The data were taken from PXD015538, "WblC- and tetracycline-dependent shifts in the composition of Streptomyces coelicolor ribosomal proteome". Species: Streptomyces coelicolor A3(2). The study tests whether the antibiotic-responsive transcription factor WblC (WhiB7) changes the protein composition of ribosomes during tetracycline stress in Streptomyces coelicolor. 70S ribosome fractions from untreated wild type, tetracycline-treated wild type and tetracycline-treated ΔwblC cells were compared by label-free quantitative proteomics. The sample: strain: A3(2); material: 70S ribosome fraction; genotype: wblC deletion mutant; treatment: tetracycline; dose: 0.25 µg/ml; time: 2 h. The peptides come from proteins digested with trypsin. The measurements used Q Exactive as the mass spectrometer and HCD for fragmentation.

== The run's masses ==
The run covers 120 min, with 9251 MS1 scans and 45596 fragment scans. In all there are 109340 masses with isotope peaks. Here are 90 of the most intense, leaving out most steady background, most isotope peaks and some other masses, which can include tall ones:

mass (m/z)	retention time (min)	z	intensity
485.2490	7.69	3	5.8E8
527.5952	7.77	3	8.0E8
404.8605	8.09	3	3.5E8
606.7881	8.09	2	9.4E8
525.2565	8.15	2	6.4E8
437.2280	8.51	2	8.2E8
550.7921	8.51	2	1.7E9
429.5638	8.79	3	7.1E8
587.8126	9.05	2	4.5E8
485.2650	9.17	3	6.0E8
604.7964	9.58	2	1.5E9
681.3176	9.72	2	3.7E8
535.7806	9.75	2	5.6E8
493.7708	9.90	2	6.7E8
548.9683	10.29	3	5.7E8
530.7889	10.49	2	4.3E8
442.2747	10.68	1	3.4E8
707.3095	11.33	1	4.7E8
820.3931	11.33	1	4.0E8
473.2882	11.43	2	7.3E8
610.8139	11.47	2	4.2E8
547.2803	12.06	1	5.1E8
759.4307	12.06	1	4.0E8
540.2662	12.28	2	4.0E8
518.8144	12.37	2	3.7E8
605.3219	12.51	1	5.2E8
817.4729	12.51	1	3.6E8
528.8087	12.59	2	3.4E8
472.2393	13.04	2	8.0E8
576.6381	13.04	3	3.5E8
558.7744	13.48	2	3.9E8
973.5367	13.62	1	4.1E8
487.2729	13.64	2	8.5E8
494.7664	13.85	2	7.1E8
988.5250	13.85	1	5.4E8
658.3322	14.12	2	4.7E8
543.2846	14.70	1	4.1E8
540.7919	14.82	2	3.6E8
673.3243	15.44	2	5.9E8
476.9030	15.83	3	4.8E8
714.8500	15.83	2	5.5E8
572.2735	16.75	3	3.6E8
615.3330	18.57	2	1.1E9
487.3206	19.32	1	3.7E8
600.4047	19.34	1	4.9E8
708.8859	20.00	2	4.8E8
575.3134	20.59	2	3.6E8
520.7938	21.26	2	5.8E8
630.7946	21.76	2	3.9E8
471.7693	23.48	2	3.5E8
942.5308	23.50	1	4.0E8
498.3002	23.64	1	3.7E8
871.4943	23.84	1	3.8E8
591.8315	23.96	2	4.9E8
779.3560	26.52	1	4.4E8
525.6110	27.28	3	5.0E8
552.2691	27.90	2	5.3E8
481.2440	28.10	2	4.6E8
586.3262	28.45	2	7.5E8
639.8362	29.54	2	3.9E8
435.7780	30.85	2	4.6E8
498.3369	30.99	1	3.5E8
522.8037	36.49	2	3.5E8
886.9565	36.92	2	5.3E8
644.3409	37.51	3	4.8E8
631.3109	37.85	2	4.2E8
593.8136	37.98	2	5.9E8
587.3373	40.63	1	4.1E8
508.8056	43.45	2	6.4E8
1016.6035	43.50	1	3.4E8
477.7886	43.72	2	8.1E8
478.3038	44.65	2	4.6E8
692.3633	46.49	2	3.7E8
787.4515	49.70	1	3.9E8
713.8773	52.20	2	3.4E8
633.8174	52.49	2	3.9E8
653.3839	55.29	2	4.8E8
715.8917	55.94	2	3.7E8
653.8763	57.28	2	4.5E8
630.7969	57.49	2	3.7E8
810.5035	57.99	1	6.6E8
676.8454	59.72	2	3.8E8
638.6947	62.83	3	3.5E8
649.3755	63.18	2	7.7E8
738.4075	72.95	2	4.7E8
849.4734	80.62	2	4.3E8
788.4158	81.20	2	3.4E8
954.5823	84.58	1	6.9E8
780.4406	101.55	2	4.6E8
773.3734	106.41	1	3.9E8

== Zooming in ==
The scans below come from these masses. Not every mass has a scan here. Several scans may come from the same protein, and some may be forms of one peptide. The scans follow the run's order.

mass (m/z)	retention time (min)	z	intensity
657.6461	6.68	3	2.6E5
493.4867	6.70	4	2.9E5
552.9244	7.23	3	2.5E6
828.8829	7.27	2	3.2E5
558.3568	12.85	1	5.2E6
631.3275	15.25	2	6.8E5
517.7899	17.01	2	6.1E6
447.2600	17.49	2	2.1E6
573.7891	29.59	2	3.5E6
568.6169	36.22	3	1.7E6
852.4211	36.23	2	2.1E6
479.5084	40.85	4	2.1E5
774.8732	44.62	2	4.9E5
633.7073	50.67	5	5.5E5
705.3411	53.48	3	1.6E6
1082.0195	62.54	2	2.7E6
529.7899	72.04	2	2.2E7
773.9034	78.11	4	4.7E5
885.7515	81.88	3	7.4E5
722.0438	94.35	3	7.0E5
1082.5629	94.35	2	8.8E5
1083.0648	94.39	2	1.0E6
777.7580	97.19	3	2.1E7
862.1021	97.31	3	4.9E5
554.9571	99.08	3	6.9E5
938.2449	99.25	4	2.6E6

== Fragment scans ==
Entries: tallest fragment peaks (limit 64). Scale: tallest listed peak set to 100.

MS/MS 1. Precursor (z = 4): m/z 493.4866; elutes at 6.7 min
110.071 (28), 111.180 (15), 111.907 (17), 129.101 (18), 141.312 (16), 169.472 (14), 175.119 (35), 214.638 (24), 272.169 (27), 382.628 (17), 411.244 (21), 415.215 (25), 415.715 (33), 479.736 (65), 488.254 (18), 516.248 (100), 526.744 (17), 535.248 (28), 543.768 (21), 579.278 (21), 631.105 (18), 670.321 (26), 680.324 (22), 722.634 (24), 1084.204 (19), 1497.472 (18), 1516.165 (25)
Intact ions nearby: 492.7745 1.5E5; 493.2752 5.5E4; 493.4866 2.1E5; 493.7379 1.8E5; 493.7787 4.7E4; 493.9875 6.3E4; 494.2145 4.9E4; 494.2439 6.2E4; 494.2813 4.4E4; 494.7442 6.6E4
Assignments:
  175.119 y1 +R
  272.169 y2 +P
  214.638 y3++ +R
  415.215 y8++
  479.736 y9++ +E
  543.768 y10++ +Q
  579.278 y11++ +A
  516.248 b6
  670.321 b8 +PG
  411.244 y3-NH3
  535.248 y10-NH3++
  488.254 a6
Top hit: SARGSGPGSGAQEGSAADRPR - very likely, 90%
Protein: Uncharacterized protein (SCO1771, Q9S229)

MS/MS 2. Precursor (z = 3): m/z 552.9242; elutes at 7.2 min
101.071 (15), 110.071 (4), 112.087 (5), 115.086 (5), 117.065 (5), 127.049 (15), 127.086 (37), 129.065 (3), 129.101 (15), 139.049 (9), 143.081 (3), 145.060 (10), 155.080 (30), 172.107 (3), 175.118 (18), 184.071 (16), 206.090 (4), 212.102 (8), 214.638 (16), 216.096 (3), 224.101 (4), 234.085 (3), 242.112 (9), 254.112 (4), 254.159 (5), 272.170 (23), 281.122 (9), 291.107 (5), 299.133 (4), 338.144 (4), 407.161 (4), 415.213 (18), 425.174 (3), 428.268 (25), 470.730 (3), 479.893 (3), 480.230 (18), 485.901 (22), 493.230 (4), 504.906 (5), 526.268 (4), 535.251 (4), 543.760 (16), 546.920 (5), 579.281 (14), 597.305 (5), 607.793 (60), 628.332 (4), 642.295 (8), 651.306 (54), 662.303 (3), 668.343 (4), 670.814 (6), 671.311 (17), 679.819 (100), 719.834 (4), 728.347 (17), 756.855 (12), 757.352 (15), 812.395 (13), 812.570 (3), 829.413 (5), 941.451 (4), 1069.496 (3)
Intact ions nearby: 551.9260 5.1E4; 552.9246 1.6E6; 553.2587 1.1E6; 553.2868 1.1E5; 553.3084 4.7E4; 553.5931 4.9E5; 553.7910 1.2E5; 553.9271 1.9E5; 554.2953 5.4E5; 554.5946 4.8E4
Against scan 1, the neutral mass is about 314.17 Da lighter. Shared peaks include scan 1's y1, y2, y3++, y8++, y10++ and y11++.
Assignments:
  175.118 y1 +R
  272.170 y2 +P
  428.268 y3 +R
  214.638 y3++
  829.413 y8
  415.213 y8++
  543.760 y10++ +QE
  579.281 y11++ +A
  607.793 y12++ +G
  651.306 y13++ +S
  679.819 y14++ +G
  728.347 y15++ +P
  485.901 y15+++
  756.855 y16++ +G
  504.906 y16+++
  145.060 b2 +GS
  299.133 b4 +GP
  254.159 y2-H2O
  526.268 y4-NH3
  597.305 y5-NH3
  668.343 y6-NH3
  812.395 y8-NH3
  470.730 y9-H2O++
  1069.496 y10-NH3
  535.251 y10-NH3++
  670.814 y14-H2O++
  671.311 y14-NH3++
  719.834 y15-NH3++
  127.049 b2-H2O
  184.071 b3-H2O
  281.122 b4-H2O
  338.144 b5-H2O
  425.174 b6-H2O
  117.065 a2
  546.920 prec-H2O+++
  115.086 internal-AA-CO
  127.086 internal-GP-CO
  129.065 internal-GA
  143.081 internal-AA
  155.080 internal-GP
  212.102 internal-GPG
  216.096 internal-SGA
  224.101 internal-SGP-H2O
  242.112 internal-SGP
  101.071 immonium Q
  112.087 immonium R-NH3
  757.352 y16++ isotope
Top hit: GSGPGSGAQEGSAADRPR - near certain, 99%
Protein: Uncharacterized protein (SCO1771, Q9S229)

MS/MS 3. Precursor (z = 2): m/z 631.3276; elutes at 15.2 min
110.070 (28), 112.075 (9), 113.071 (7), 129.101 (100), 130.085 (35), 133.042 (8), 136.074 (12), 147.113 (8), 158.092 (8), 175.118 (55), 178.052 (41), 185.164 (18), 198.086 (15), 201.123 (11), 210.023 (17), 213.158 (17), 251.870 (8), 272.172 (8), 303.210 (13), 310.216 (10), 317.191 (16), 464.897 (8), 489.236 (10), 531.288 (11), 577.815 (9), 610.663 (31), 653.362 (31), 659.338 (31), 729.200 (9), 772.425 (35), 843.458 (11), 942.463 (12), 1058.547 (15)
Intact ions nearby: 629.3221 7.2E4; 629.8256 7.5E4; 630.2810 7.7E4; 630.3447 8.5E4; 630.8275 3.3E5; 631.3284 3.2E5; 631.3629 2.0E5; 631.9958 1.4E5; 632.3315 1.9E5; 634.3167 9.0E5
Assignments:
  175.118 y1 +R
  272.172 y2 +P
  531.288 y5 +AST
  659.338 y6 +Q
  772.425 y7 +L
  843.458 y8 +A
  1058.547 y11 +GGT
  489.236 b6
  158.092 y1-NH3
Top hit: TTGGTALQASTPR at M+1 - near certain, 99%
Protein: Uncharacterized protein (SCO1771, Q9S229)

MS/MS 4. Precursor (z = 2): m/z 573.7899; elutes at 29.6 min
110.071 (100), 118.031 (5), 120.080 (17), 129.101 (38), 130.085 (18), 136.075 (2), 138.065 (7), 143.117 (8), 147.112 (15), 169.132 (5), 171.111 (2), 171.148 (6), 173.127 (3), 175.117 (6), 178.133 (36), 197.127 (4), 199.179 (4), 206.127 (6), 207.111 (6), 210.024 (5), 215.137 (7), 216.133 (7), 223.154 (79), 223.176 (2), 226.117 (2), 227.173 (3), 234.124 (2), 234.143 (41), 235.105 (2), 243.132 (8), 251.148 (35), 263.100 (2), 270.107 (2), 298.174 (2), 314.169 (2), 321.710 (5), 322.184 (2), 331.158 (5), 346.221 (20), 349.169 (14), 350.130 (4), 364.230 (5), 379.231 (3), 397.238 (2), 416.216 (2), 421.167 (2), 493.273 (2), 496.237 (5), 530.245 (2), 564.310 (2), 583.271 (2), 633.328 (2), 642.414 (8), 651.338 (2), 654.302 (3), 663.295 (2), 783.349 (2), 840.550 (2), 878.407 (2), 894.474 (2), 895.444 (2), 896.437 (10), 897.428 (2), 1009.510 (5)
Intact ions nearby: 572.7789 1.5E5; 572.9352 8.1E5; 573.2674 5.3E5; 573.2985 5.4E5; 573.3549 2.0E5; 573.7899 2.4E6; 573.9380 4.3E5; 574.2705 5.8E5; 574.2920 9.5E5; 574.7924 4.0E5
Assignments: no ion series assigned
Top hit: unidentified

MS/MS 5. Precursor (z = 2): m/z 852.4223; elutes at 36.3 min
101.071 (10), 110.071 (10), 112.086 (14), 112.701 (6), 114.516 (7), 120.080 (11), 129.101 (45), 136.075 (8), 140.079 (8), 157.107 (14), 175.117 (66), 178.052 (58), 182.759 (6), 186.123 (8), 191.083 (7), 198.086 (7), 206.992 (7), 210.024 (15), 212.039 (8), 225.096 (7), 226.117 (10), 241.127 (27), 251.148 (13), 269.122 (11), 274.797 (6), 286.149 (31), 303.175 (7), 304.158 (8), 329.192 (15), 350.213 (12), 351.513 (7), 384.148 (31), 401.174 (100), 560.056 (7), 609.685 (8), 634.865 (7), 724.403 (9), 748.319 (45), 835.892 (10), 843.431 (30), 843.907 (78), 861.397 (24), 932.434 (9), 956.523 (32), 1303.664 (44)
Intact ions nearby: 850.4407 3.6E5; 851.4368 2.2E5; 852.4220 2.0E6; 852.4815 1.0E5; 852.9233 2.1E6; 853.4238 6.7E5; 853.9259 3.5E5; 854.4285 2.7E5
Assignments:
  175.117 y1 +R
  303.175 y2 +Q
  843.431 y7
  956.523 y8 +I
  1303.664 y11 +FAE
  286.149 b2 +RE
  401.174 b3 +D
  748.319 b6 +FAE
  861.397 b7 +I
  932.434 b8 +A
  157.107 y1-H2O
  269.122 b2-NH3
  384.148 b3-NH3
  843.907 prec-NH3++
  101.071 immonium Q
  112.086 immonium R-NH3
  120.080 immonium F
Top hit: REDFAEIAQQNVQR - near certain, 99%
Protein: tRNA (adenine(58)-N(1))-methyltransferase TrmI (SCO1651, Q9RJ57)

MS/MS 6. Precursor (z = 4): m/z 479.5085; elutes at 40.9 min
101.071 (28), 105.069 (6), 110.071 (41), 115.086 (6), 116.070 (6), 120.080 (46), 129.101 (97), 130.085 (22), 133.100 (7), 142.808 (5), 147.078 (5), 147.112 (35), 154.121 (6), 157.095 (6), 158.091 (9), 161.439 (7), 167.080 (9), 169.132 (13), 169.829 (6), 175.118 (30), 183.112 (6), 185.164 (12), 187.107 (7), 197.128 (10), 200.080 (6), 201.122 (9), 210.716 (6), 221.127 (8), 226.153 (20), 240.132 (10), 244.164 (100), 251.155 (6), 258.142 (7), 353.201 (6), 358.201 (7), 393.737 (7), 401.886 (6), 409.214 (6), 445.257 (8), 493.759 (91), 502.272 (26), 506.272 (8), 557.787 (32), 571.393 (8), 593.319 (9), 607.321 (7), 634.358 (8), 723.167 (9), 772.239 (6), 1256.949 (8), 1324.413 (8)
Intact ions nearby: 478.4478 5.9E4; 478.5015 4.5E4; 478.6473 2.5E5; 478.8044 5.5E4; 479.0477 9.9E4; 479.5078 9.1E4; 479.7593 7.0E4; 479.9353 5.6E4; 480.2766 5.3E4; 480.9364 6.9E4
Assignments:
  147.112 y1 +K
  244.164 y2 +P
  358.201 b6++
  493.759 b9++ +VGD
  557.787 b10++ +Q
  607.321 b11++ +V
  129.101 y1-H2O
  130.085 y1-NH3
  226.153 y2-H2O
  353.201 b3-NH3
  157.095 internal-VG
  183.112 internal-TV-H2O
  201.122 internal-TV
  240.132 internal-TVG-H2O
  258.142 internal-TVG
  101.071 immonium Q
  120.080 immonium F
Top hit: RRGPFTVGDQVQLTDPK at M+1 - very likely, 90%
Protein: tRNA (adenine(58)-N(1))-methyltransferase TrmI (SCO1651, Q9RJ57)

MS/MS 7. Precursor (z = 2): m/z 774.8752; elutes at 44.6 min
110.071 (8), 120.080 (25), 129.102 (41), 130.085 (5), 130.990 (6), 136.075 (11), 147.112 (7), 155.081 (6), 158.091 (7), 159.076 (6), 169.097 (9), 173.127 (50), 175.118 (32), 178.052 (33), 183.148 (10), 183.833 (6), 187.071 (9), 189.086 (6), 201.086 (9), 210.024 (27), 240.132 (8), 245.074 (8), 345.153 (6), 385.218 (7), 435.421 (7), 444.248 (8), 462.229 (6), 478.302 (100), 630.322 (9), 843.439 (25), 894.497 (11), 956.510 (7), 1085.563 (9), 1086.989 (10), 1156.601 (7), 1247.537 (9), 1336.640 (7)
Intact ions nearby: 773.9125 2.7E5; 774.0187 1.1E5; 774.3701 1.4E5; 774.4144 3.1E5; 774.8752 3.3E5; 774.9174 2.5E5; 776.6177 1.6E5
Assignments:
  175.118 y1 +R
  843.439 y7
  956.510 y8 +I
  1085.563 y9 +E
  1156.601 y10 +A
  245.074 b2 +ED
  158.091 y1-NH3
  385.218 y3-NH3
  120.080 immonium F
Top hit: EDFAEIAQQNVQR at M+1 - near certain, 99%
Protein: tRNA (adenine(58)-N(1))-methyltransferase TrmI (SCO1651, Q9RJ57)

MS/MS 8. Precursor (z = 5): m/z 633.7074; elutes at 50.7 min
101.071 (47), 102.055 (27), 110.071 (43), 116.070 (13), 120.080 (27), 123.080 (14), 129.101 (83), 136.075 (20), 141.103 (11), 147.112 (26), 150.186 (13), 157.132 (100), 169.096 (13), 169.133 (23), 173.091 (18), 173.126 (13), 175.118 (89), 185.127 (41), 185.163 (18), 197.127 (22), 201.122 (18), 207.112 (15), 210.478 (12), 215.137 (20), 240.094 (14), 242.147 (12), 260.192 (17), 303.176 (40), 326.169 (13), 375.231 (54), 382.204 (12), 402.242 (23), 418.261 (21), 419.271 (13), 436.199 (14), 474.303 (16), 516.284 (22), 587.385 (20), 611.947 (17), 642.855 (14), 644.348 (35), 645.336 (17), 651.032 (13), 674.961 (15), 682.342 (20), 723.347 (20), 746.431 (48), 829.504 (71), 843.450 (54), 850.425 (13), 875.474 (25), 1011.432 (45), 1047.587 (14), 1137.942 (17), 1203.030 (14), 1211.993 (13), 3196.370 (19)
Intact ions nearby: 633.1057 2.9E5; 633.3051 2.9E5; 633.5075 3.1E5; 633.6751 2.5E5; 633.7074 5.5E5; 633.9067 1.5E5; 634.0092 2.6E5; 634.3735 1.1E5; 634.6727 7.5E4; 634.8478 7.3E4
Assignments:
  175.118 y1 +R
  303.176 y2 +Q
  402.242 y3 +V
  516.284 y4 +N
  644.348 y5 +Q
  843.450 y7 +AQ
  185.127 b2 +AI
  242.147 b3 +G
  157.132 a2
  101.071 immonium Q
  102.055 immonium E
  110.071 immonium H
  120.080 immonium F
  136.075 immonium Y
Top hit: AIGDQGMLHSYERREDFAEIAQQNVQR at M+3 - very likely, 90%
Protein: tRNA (adenine(58)-N(1))-methyltransferase TrmI (SCO1651, Q9RJ57)

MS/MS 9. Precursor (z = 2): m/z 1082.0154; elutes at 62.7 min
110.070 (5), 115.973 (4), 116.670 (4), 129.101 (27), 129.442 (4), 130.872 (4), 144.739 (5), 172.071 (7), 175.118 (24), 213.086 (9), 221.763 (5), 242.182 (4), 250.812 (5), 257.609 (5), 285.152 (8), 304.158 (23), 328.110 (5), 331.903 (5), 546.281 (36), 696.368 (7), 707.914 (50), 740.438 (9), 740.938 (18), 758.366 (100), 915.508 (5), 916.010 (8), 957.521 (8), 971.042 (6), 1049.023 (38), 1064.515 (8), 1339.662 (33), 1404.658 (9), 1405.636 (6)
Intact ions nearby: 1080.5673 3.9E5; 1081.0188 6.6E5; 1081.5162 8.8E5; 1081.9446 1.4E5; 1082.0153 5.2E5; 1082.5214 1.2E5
Assignments: no ion series assigned
Top hit: not identified

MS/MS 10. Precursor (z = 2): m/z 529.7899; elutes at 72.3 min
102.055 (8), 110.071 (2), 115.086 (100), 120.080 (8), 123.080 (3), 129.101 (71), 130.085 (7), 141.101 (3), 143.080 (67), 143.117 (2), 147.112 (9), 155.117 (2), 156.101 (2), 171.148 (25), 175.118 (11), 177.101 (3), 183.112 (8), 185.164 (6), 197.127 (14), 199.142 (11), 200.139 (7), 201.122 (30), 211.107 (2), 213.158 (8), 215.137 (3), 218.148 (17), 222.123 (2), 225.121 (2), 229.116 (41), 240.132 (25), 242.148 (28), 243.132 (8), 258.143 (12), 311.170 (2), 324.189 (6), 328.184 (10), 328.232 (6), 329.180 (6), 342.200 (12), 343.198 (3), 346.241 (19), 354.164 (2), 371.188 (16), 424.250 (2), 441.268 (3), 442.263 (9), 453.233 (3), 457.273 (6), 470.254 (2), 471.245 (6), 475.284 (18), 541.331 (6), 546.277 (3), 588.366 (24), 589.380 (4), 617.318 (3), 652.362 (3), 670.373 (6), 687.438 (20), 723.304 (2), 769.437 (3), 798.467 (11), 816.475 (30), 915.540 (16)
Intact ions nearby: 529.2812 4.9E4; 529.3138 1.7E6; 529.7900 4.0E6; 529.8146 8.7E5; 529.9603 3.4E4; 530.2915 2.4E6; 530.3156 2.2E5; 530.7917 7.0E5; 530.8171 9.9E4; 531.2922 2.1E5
Assignments:
  175.118 y1 +R
  617.318 y5
  258.143 b2 +(+42.01)-SK
  442.263 b4 +LA
  541.331 b5 +V
  670.373 b6 +E
  769.437 b7 +V
  240.132 b2-H2O
  424.250 b4-H2O
  652.362 b6-H2O
  102.055 a1
Top hit: (+42.01)-SKLAVEVDR - long shot, 35%
Protein: ROK family protein (SCO6566, Q8CJM5), if the peptide is right

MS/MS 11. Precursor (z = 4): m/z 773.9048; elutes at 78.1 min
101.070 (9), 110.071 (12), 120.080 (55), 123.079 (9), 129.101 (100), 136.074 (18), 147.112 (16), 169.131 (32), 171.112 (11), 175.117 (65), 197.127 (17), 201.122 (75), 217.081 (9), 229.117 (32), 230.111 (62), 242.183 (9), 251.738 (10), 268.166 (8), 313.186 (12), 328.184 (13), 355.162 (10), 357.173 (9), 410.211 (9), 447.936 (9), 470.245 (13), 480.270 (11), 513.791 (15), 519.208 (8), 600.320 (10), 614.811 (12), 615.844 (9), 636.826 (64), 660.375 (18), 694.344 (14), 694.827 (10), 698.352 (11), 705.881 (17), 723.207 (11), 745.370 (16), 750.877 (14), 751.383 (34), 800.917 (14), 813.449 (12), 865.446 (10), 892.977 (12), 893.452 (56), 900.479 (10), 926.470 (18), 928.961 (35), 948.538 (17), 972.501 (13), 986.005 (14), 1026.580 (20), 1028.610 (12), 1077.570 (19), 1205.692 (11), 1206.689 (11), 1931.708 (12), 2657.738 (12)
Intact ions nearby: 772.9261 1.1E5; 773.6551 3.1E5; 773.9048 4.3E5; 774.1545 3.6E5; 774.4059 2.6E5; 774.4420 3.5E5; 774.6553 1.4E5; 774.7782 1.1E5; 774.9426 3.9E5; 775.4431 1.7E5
Assignments: no ion series assigned
Top hit: no reliable match

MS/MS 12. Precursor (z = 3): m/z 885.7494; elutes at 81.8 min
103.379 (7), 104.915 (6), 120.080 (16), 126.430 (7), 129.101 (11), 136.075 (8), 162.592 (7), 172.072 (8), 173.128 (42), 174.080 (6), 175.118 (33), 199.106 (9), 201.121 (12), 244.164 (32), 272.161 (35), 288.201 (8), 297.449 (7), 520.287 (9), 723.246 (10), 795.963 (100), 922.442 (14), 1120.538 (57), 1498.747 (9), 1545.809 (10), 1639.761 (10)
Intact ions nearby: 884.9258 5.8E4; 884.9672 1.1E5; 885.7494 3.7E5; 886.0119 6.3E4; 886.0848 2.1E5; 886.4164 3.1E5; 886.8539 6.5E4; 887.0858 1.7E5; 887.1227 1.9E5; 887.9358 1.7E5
Assignments:
  175.118 y1 +R
  288.201 y2 +I
  520.287 y4 +TM
  922.442 y7 +SWE
  1120.538 y9 +PT
  201.121 b2 +TV
  173.128 a2
  199.106 internal-PT
  120.080 immonium F
Top hit: TVESIREIGC(+57.02)FNEPTSWETMIR - very likely, 90%
Protein: tRNA (adenine(58)-N(1))-methyltransferase TrmI (SCO1651, Q9RJ57)

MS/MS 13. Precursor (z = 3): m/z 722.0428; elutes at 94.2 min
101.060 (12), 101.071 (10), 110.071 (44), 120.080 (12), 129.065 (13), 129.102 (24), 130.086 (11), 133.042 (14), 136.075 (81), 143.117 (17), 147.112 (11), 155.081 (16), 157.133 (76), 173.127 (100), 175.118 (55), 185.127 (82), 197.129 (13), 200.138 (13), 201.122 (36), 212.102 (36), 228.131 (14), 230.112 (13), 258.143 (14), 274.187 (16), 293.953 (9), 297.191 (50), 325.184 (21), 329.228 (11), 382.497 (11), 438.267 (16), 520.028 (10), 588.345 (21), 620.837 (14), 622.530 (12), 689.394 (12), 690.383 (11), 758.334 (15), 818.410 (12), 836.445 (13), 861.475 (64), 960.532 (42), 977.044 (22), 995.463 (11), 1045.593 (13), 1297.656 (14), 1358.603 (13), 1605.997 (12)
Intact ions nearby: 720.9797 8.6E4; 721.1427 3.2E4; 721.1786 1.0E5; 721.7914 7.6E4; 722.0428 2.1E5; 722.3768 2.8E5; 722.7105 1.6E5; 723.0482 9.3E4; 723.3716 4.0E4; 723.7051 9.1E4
Assignments:
  175.118 y1 +R
  588.345 y5
  689.394 y6 +T
  861.475 y8 +AT
  960.532 y9 +V
  185.127 b2 +AL
  438.267 b5 +VPG
  157.133 a2
  212.102 internal-PGG
  228.131 internal-GGI
  325.184 internal-PGGI
  101.071 immonium Q
  133.042 immonium C(cam)
  136.075 immonium Y
Top hit: ALVPGGILC(+57.02)C(+57.02)YVATTTQLAR - very likely, 90%
Protein: tRNA (adenine(58)-N(1))-methyltransferase TrmI (SCO1651, Q9RJ57)

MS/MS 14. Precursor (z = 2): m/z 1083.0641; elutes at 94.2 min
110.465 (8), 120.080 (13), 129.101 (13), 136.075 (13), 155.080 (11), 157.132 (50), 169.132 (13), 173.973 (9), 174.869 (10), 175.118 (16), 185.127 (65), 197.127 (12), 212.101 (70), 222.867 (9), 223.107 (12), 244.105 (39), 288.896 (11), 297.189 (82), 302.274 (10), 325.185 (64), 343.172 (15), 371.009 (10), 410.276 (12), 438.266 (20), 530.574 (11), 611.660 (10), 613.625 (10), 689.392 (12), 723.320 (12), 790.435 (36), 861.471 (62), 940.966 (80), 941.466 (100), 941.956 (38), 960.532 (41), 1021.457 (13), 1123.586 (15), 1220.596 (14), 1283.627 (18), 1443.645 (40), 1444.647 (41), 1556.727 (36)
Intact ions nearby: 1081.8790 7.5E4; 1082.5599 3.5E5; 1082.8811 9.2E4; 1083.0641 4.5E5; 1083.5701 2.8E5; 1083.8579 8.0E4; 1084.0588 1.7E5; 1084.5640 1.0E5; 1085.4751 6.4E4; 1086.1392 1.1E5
Assignments:
  175.118 y1 +R
  689.392 y6
  790.435 y7 +T
  861.471 y8 +A
  960.532 y9 +V
  1123.586 y10 +Y
  1283.627 y11 +C(+57.02)
  1443.645 y12 +C(+57.02)
  1556.727 y13 +L
  940.966 y17++
  185.127 b2 +AL
  438.266 b5 +VPG
  157.132 a2
  410.276 a5
  155.080 internal-PG
  169.132 internal-VP-CO
  197.127 internal-VP
  212.101 internal-PGG
  325.185 internal-PGGI
  136.075 immonium Y
  941.466 y17++ isotope
  1444.647 y12 isotope
Top hit: ALVPGGILC(+57.02)C(+57.02)YVATTTQLAR at M+1 - near certain, 99%
Protein: tRNA (adenine(58)-N(1))-methyltransferase TrmI (SCO1651, Q9RJ57)

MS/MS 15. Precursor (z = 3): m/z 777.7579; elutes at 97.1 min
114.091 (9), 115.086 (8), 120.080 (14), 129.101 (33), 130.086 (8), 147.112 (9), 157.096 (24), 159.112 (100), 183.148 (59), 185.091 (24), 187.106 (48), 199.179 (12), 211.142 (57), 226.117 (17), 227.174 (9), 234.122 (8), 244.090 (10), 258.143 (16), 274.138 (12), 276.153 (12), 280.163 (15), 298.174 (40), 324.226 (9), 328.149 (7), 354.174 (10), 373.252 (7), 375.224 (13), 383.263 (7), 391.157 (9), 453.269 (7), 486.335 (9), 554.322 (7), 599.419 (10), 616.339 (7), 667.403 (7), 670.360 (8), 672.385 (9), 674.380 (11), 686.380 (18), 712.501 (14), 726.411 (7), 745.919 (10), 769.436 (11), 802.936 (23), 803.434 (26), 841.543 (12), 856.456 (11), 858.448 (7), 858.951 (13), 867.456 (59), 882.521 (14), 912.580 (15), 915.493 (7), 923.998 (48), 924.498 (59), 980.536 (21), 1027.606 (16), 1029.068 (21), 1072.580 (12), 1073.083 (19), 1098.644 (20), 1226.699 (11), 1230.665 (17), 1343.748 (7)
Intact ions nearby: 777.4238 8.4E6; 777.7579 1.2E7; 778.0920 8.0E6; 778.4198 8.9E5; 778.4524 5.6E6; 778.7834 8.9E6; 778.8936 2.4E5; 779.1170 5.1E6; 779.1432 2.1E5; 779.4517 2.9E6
Assignments:
  147.112 y1 +K
  276.153 y2 +E
  375.224 y3 +V
  674.380 y7
  1230.665 y12
  1343.748 y13 +L
  672.385 y13++
  745.919 y14++ +F
  802.936 y15++ +N
  867.456 y16++ +E
  923.998 y17++ +I
  980.536 y18++ +L
  1029.068 y19++ +P
  686.380 y19+++
  1072.580 y20++ +S
  187.106 b2 +SV
  274.138 b3 +S
  129.101 y1-H2O
  130.086 y1-NH3
  258.143 y2-H2O
  858.448 y16-H2O++
  858.951 y16-NH3++
  915.493 y17-NH3++
  159.112 a2
  157.096 internal-SP-CO
  183.148 internal-PL-CO
  185.091 internal-SP
  199.179 internal-LI-CO
  211.142 internal-PL
  227.174 internal-LI
  244.090 internal-EN
  280.163 internal-SPL-H2O
  298.174 internal-SPL
  324.226 internal-PLI
  391.157 internal-ENF
  453.269 internal-PLIE
  120.080 immonium F
  803.434 y15++ isotope
  924.498 y17++ isotope
  1073.083 y20++ isotope
Top hit: SVSPLIENFLSVVRDGGGKVEK at M+1 - very likely, 90%
Protein: Small ribosomal subunit protein bS6 (rpsF, Q9X8U2)

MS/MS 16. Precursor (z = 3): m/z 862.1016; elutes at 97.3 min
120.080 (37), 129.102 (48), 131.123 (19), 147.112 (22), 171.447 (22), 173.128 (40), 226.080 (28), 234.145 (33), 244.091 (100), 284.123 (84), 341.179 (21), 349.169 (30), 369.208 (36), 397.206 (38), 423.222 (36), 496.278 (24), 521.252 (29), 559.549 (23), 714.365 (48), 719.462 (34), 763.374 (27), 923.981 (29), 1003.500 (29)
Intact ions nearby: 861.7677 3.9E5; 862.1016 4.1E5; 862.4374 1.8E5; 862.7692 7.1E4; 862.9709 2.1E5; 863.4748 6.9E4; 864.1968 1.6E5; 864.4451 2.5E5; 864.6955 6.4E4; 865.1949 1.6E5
Assignments:
  147.112 y1 +K
  234.145 y2 +S
  349.169 y3 +D
  521.252 y5 +AT
  763.374 y7 +LE
  714.365 y13++
  129.102 y1-H2O
  244.091 b3-H2O
  284.123 internal-PEG
  369.208 internal-ISAP
  397.206 internal-PEGI
  423.222 internal-PPID
Top hit: SSSISAPEGIINPPIDELLEATDSK at M+1 - very likely, 85%
Protein: DNA-directed RNA polymerase subunit omega (rpoZ, Q9KXS1)

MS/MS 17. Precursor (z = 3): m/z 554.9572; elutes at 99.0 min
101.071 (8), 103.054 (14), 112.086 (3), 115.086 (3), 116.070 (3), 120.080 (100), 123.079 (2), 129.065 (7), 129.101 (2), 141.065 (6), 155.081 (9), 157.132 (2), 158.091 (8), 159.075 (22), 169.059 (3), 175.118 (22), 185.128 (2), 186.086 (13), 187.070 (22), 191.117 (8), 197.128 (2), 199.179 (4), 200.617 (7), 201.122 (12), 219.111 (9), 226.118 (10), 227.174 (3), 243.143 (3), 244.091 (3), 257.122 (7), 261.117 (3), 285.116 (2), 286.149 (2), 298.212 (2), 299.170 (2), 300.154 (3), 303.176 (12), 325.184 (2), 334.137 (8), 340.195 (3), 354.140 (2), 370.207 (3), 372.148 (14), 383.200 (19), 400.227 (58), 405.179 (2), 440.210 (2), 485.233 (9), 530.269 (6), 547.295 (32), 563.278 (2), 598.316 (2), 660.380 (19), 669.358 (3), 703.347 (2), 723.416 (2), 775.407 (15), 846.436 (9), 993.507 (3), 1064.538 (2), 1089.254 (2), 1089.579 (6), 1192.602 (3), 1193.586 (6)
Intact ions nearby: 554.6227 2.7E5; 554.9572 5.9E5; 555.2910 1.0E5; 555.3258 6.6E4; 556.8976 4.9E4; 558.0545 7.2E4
Assignments:
  175.118 y1 +R
  303.176 y3 +GA
  400.227 y4 +P
  200.617 y4++
  547.295 y5 +F
  660.380 y6 +I
  775.407 y7 +D
  846.436 y8 +A
  993.507 y9 +F
  1064.538 y10 +A
  187.070 b2 +DA
  244.091 b3 +G
  372.148 b4 +Q
  485.233 b5 +I
  598.316 b6 +L
  669.358 b7 +A
  158.091 y1-NH3
  286.149 y3-NH3
  383.200 y4-NH3
  530.269 y5-NH3
  169.059 b2-H2O
  354.140 b4-H2O
  159.075 a2
  129.065 internal-AG
  155.081 internal-PG
  157.132 internal-LA-CO
  185.128 internal-LA
  186.086 internal-GQ
  191.117 internal-AF-CO
  199.179 internal-IL-CO
  219.111 internal-AF
  226.118 internal-PGA
  227.174 internal-IL
  257.122 internal-AGQ
  298.212 internal-ILA
  299.170 internal-GQI
  300.154 internal-ADI
  334.137 internal-FAD
  370.207 internal-AGQI
  101.071 immonium Q
  112.086 immonium R-NH3
  120.080 immonium F
Top hit: DAGQILAFADIFPGAR at M+1 - near certain, 99%
Protein: tRNA (adenine(58)-N(1))-methyltransferase TrmI (SCO1651, Q9RJ57)

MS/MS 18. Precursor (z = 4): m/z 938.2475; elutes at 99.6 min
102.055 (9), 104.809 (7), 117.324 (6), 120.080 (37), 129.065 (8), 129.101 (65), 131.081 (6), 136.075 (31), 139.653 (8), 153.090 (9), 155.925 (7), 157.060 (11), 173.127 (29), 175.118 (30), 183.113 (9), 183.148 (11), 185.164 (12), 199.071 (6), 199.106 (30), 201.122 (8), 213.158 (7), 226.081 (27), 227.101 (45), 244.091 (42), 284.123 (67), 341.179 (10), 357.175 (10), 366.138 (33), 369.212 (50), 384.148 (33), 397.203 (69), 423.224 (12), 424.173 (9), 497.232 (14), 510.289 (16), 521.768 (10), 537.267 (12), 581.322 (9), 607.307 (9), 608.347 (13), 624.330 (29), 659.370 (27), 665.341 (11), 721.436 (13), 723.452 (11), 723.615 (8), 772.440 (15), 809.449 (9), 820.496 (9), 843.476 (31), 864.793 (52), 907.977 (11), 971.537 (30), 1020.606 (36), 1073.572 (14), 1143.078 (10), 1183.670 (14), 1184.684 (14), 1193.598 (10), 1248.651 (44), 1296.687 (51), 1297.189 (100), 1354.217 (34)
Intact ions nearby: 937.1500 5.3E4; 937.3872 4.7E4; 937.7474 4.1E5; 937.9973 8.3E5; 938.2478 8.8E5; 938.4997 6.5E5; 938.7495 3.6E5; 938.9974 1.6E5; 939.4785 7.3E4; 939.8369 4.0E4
Assignments:
  175.118 y1 +R
  608.347 y5
  721.436 y6 +I
  820.496 y7 +V
  1020.606 y9 +SL
  1183.670 y10 +Y
  907.977 y16++
  1296.687 y23++
  864.793 y23+++
  157.060 b2-H2O
  244.091 b3-H2O
  357.175 b4-H2O
  284.123 internal-PEG
  369.212 internal-ISAP
  397.203 internal-PEGI
  510.289 internal-PEGII
  624.330 internal-PEGIIN
  665.341 internal-PPIDEL
  102.055 immonium E
  136.075 immonium Y
  1297.189 y23++ isotope
Top hit: SSSISAPEGIINPPIDELLEATDSKYSLVIYAAKR at M+2 - very likely, 85%; else SSSISAPEGIIN(+0.98)PPIDELLEATDSKYSLVIYAAKR at M+1 - long shot, 5%
Protein: DNA-directed RNA polymerase subunit omega (rpoZ, Q9KXS1)

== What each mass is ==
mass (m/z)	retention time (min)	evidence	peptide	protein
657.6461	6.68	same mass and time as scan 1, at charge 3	SARGSGPGSGAQEGSAADRPR	Uncharacterized protein (Q9S229)
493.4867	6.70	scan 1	SARGSGPGSGAQEGSAADRPR	Uncharacterized protein (Q9S229)
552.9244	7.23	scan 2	GSGPGSGAQEGSAADRPR	Uncharacterized protein (Q9S229)
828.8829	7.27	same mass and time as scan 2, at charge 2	GSGPGSGAQEGSAADRPR	Uncharacterized protein (Q9S229)
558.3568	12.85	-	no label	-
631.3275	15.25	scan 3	TTGGTALQASTPR at M+1	Uncharacterized protein (Q9S229)
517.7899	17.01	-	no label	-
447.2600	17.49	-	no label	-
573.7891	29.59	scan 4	no label	-
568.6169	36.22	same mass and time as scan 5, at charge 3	REDFAEIAQQNVQR	tRNA (adenine(58)-N(1))-methyltransferase TrmI (Q9RJ57)
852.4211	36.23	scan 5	REDFAEIAQQNVQR	tRNA (adenine(58)-N(1))-methyltransferase TrmI (Q9RJ57)
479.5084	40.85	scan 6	RRGPFTVGDQVQLTDPK at M+1	tRNA (adenine(58)-N(1))-methyltransferase TrmI (Q9RJ57)
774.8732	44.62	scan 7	EDFAEIAQQNVQR at M+1	tRNA (adenine(58)-N(1))-methyltransferase TrmI (Q9RJ57)
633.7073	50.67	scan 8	AIGDQGMLHSYERREDFAEIAQQNVQR at M+3	tRNA (adenine(58)-N(1))-methyltransferase TrmI (Q9RJ57)
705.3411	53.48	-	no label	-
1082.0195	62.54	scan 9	no label	-
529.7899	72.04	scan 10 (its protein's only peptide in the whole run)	(+42.01)-SKLAVEVDR (only a guess)	ROK family protein (Q8CJM5), if the peptide is right (rests on one peptide)
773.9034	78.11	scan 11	no label	-
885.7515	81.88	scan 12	TVESIREIGC(+57.02)FNEPTSWETMIR	tRNA (adenine(58)-N(1))-methyltransferase TrmI (Q9RJ57)
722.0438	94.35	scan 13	ALVPGGILC(+57.02)C(+57.02)YVATTTQLAR	tRNA (adenine(58)-N(1))-methyltransferase TrmI (Q9RJ57)
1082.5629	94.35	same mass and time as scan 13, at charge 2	ALVPGGILC(+57.02)C(+57.02)YVATTTQLAR	tRNA (adenine(58)-N(1))-methyltransferase TrmI (Q9RJ57)
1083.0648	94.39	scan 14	ALVPGGILC(+57.02)C(+57.02)YVATTTQLAR at M+1	tRNA (adenine(58)-N(1))-methyltransferase TrmI (Q9RJ57)
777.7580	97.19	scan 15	SVSPLIENFLSVVRDGGGKVEK at M+1	rpsF
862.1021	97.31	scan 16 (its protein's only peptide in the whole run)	SSSISAPEGIINPPIDELLEATDSK at M+1	rpoZ (rests on one peptide)
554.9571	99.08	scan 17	DAGQILAFADIFPGAR at M+1	tRNA (adenine(58)-N(1))-methyltransferase TrmI (Q9RJ57)
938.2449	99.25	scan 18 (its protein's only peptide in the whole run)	SSSISAPEGIINPPIDELLEATDSKYSLVIYAAKR at M+2	rpoZ (rests on one peptide)

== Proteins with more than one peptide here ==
- Scans 1, 2 and 3: 3 peptides of Uncharacterized protein (SCO1771, Q9S229). These scans cover residues 12-24 and 85-105 of its 185 residues.
- Scans 5, 6, 7, 8, 12, 13, 14 and 17: 7 peptides of tRNA (adenine(58)-N(1))-methyltransferase TrmI (SCO1651, Q9RJ57). These scans cover residues 10-26, 94-109, 127-153 and 198-239 of its 300 residues.
- Scans 16 and 18: 2 peptides of DNA-directed RNA polymerase subunit omega (rpoZ, Q9KXS1). These scans cover residues 2-36 of its 90 residues.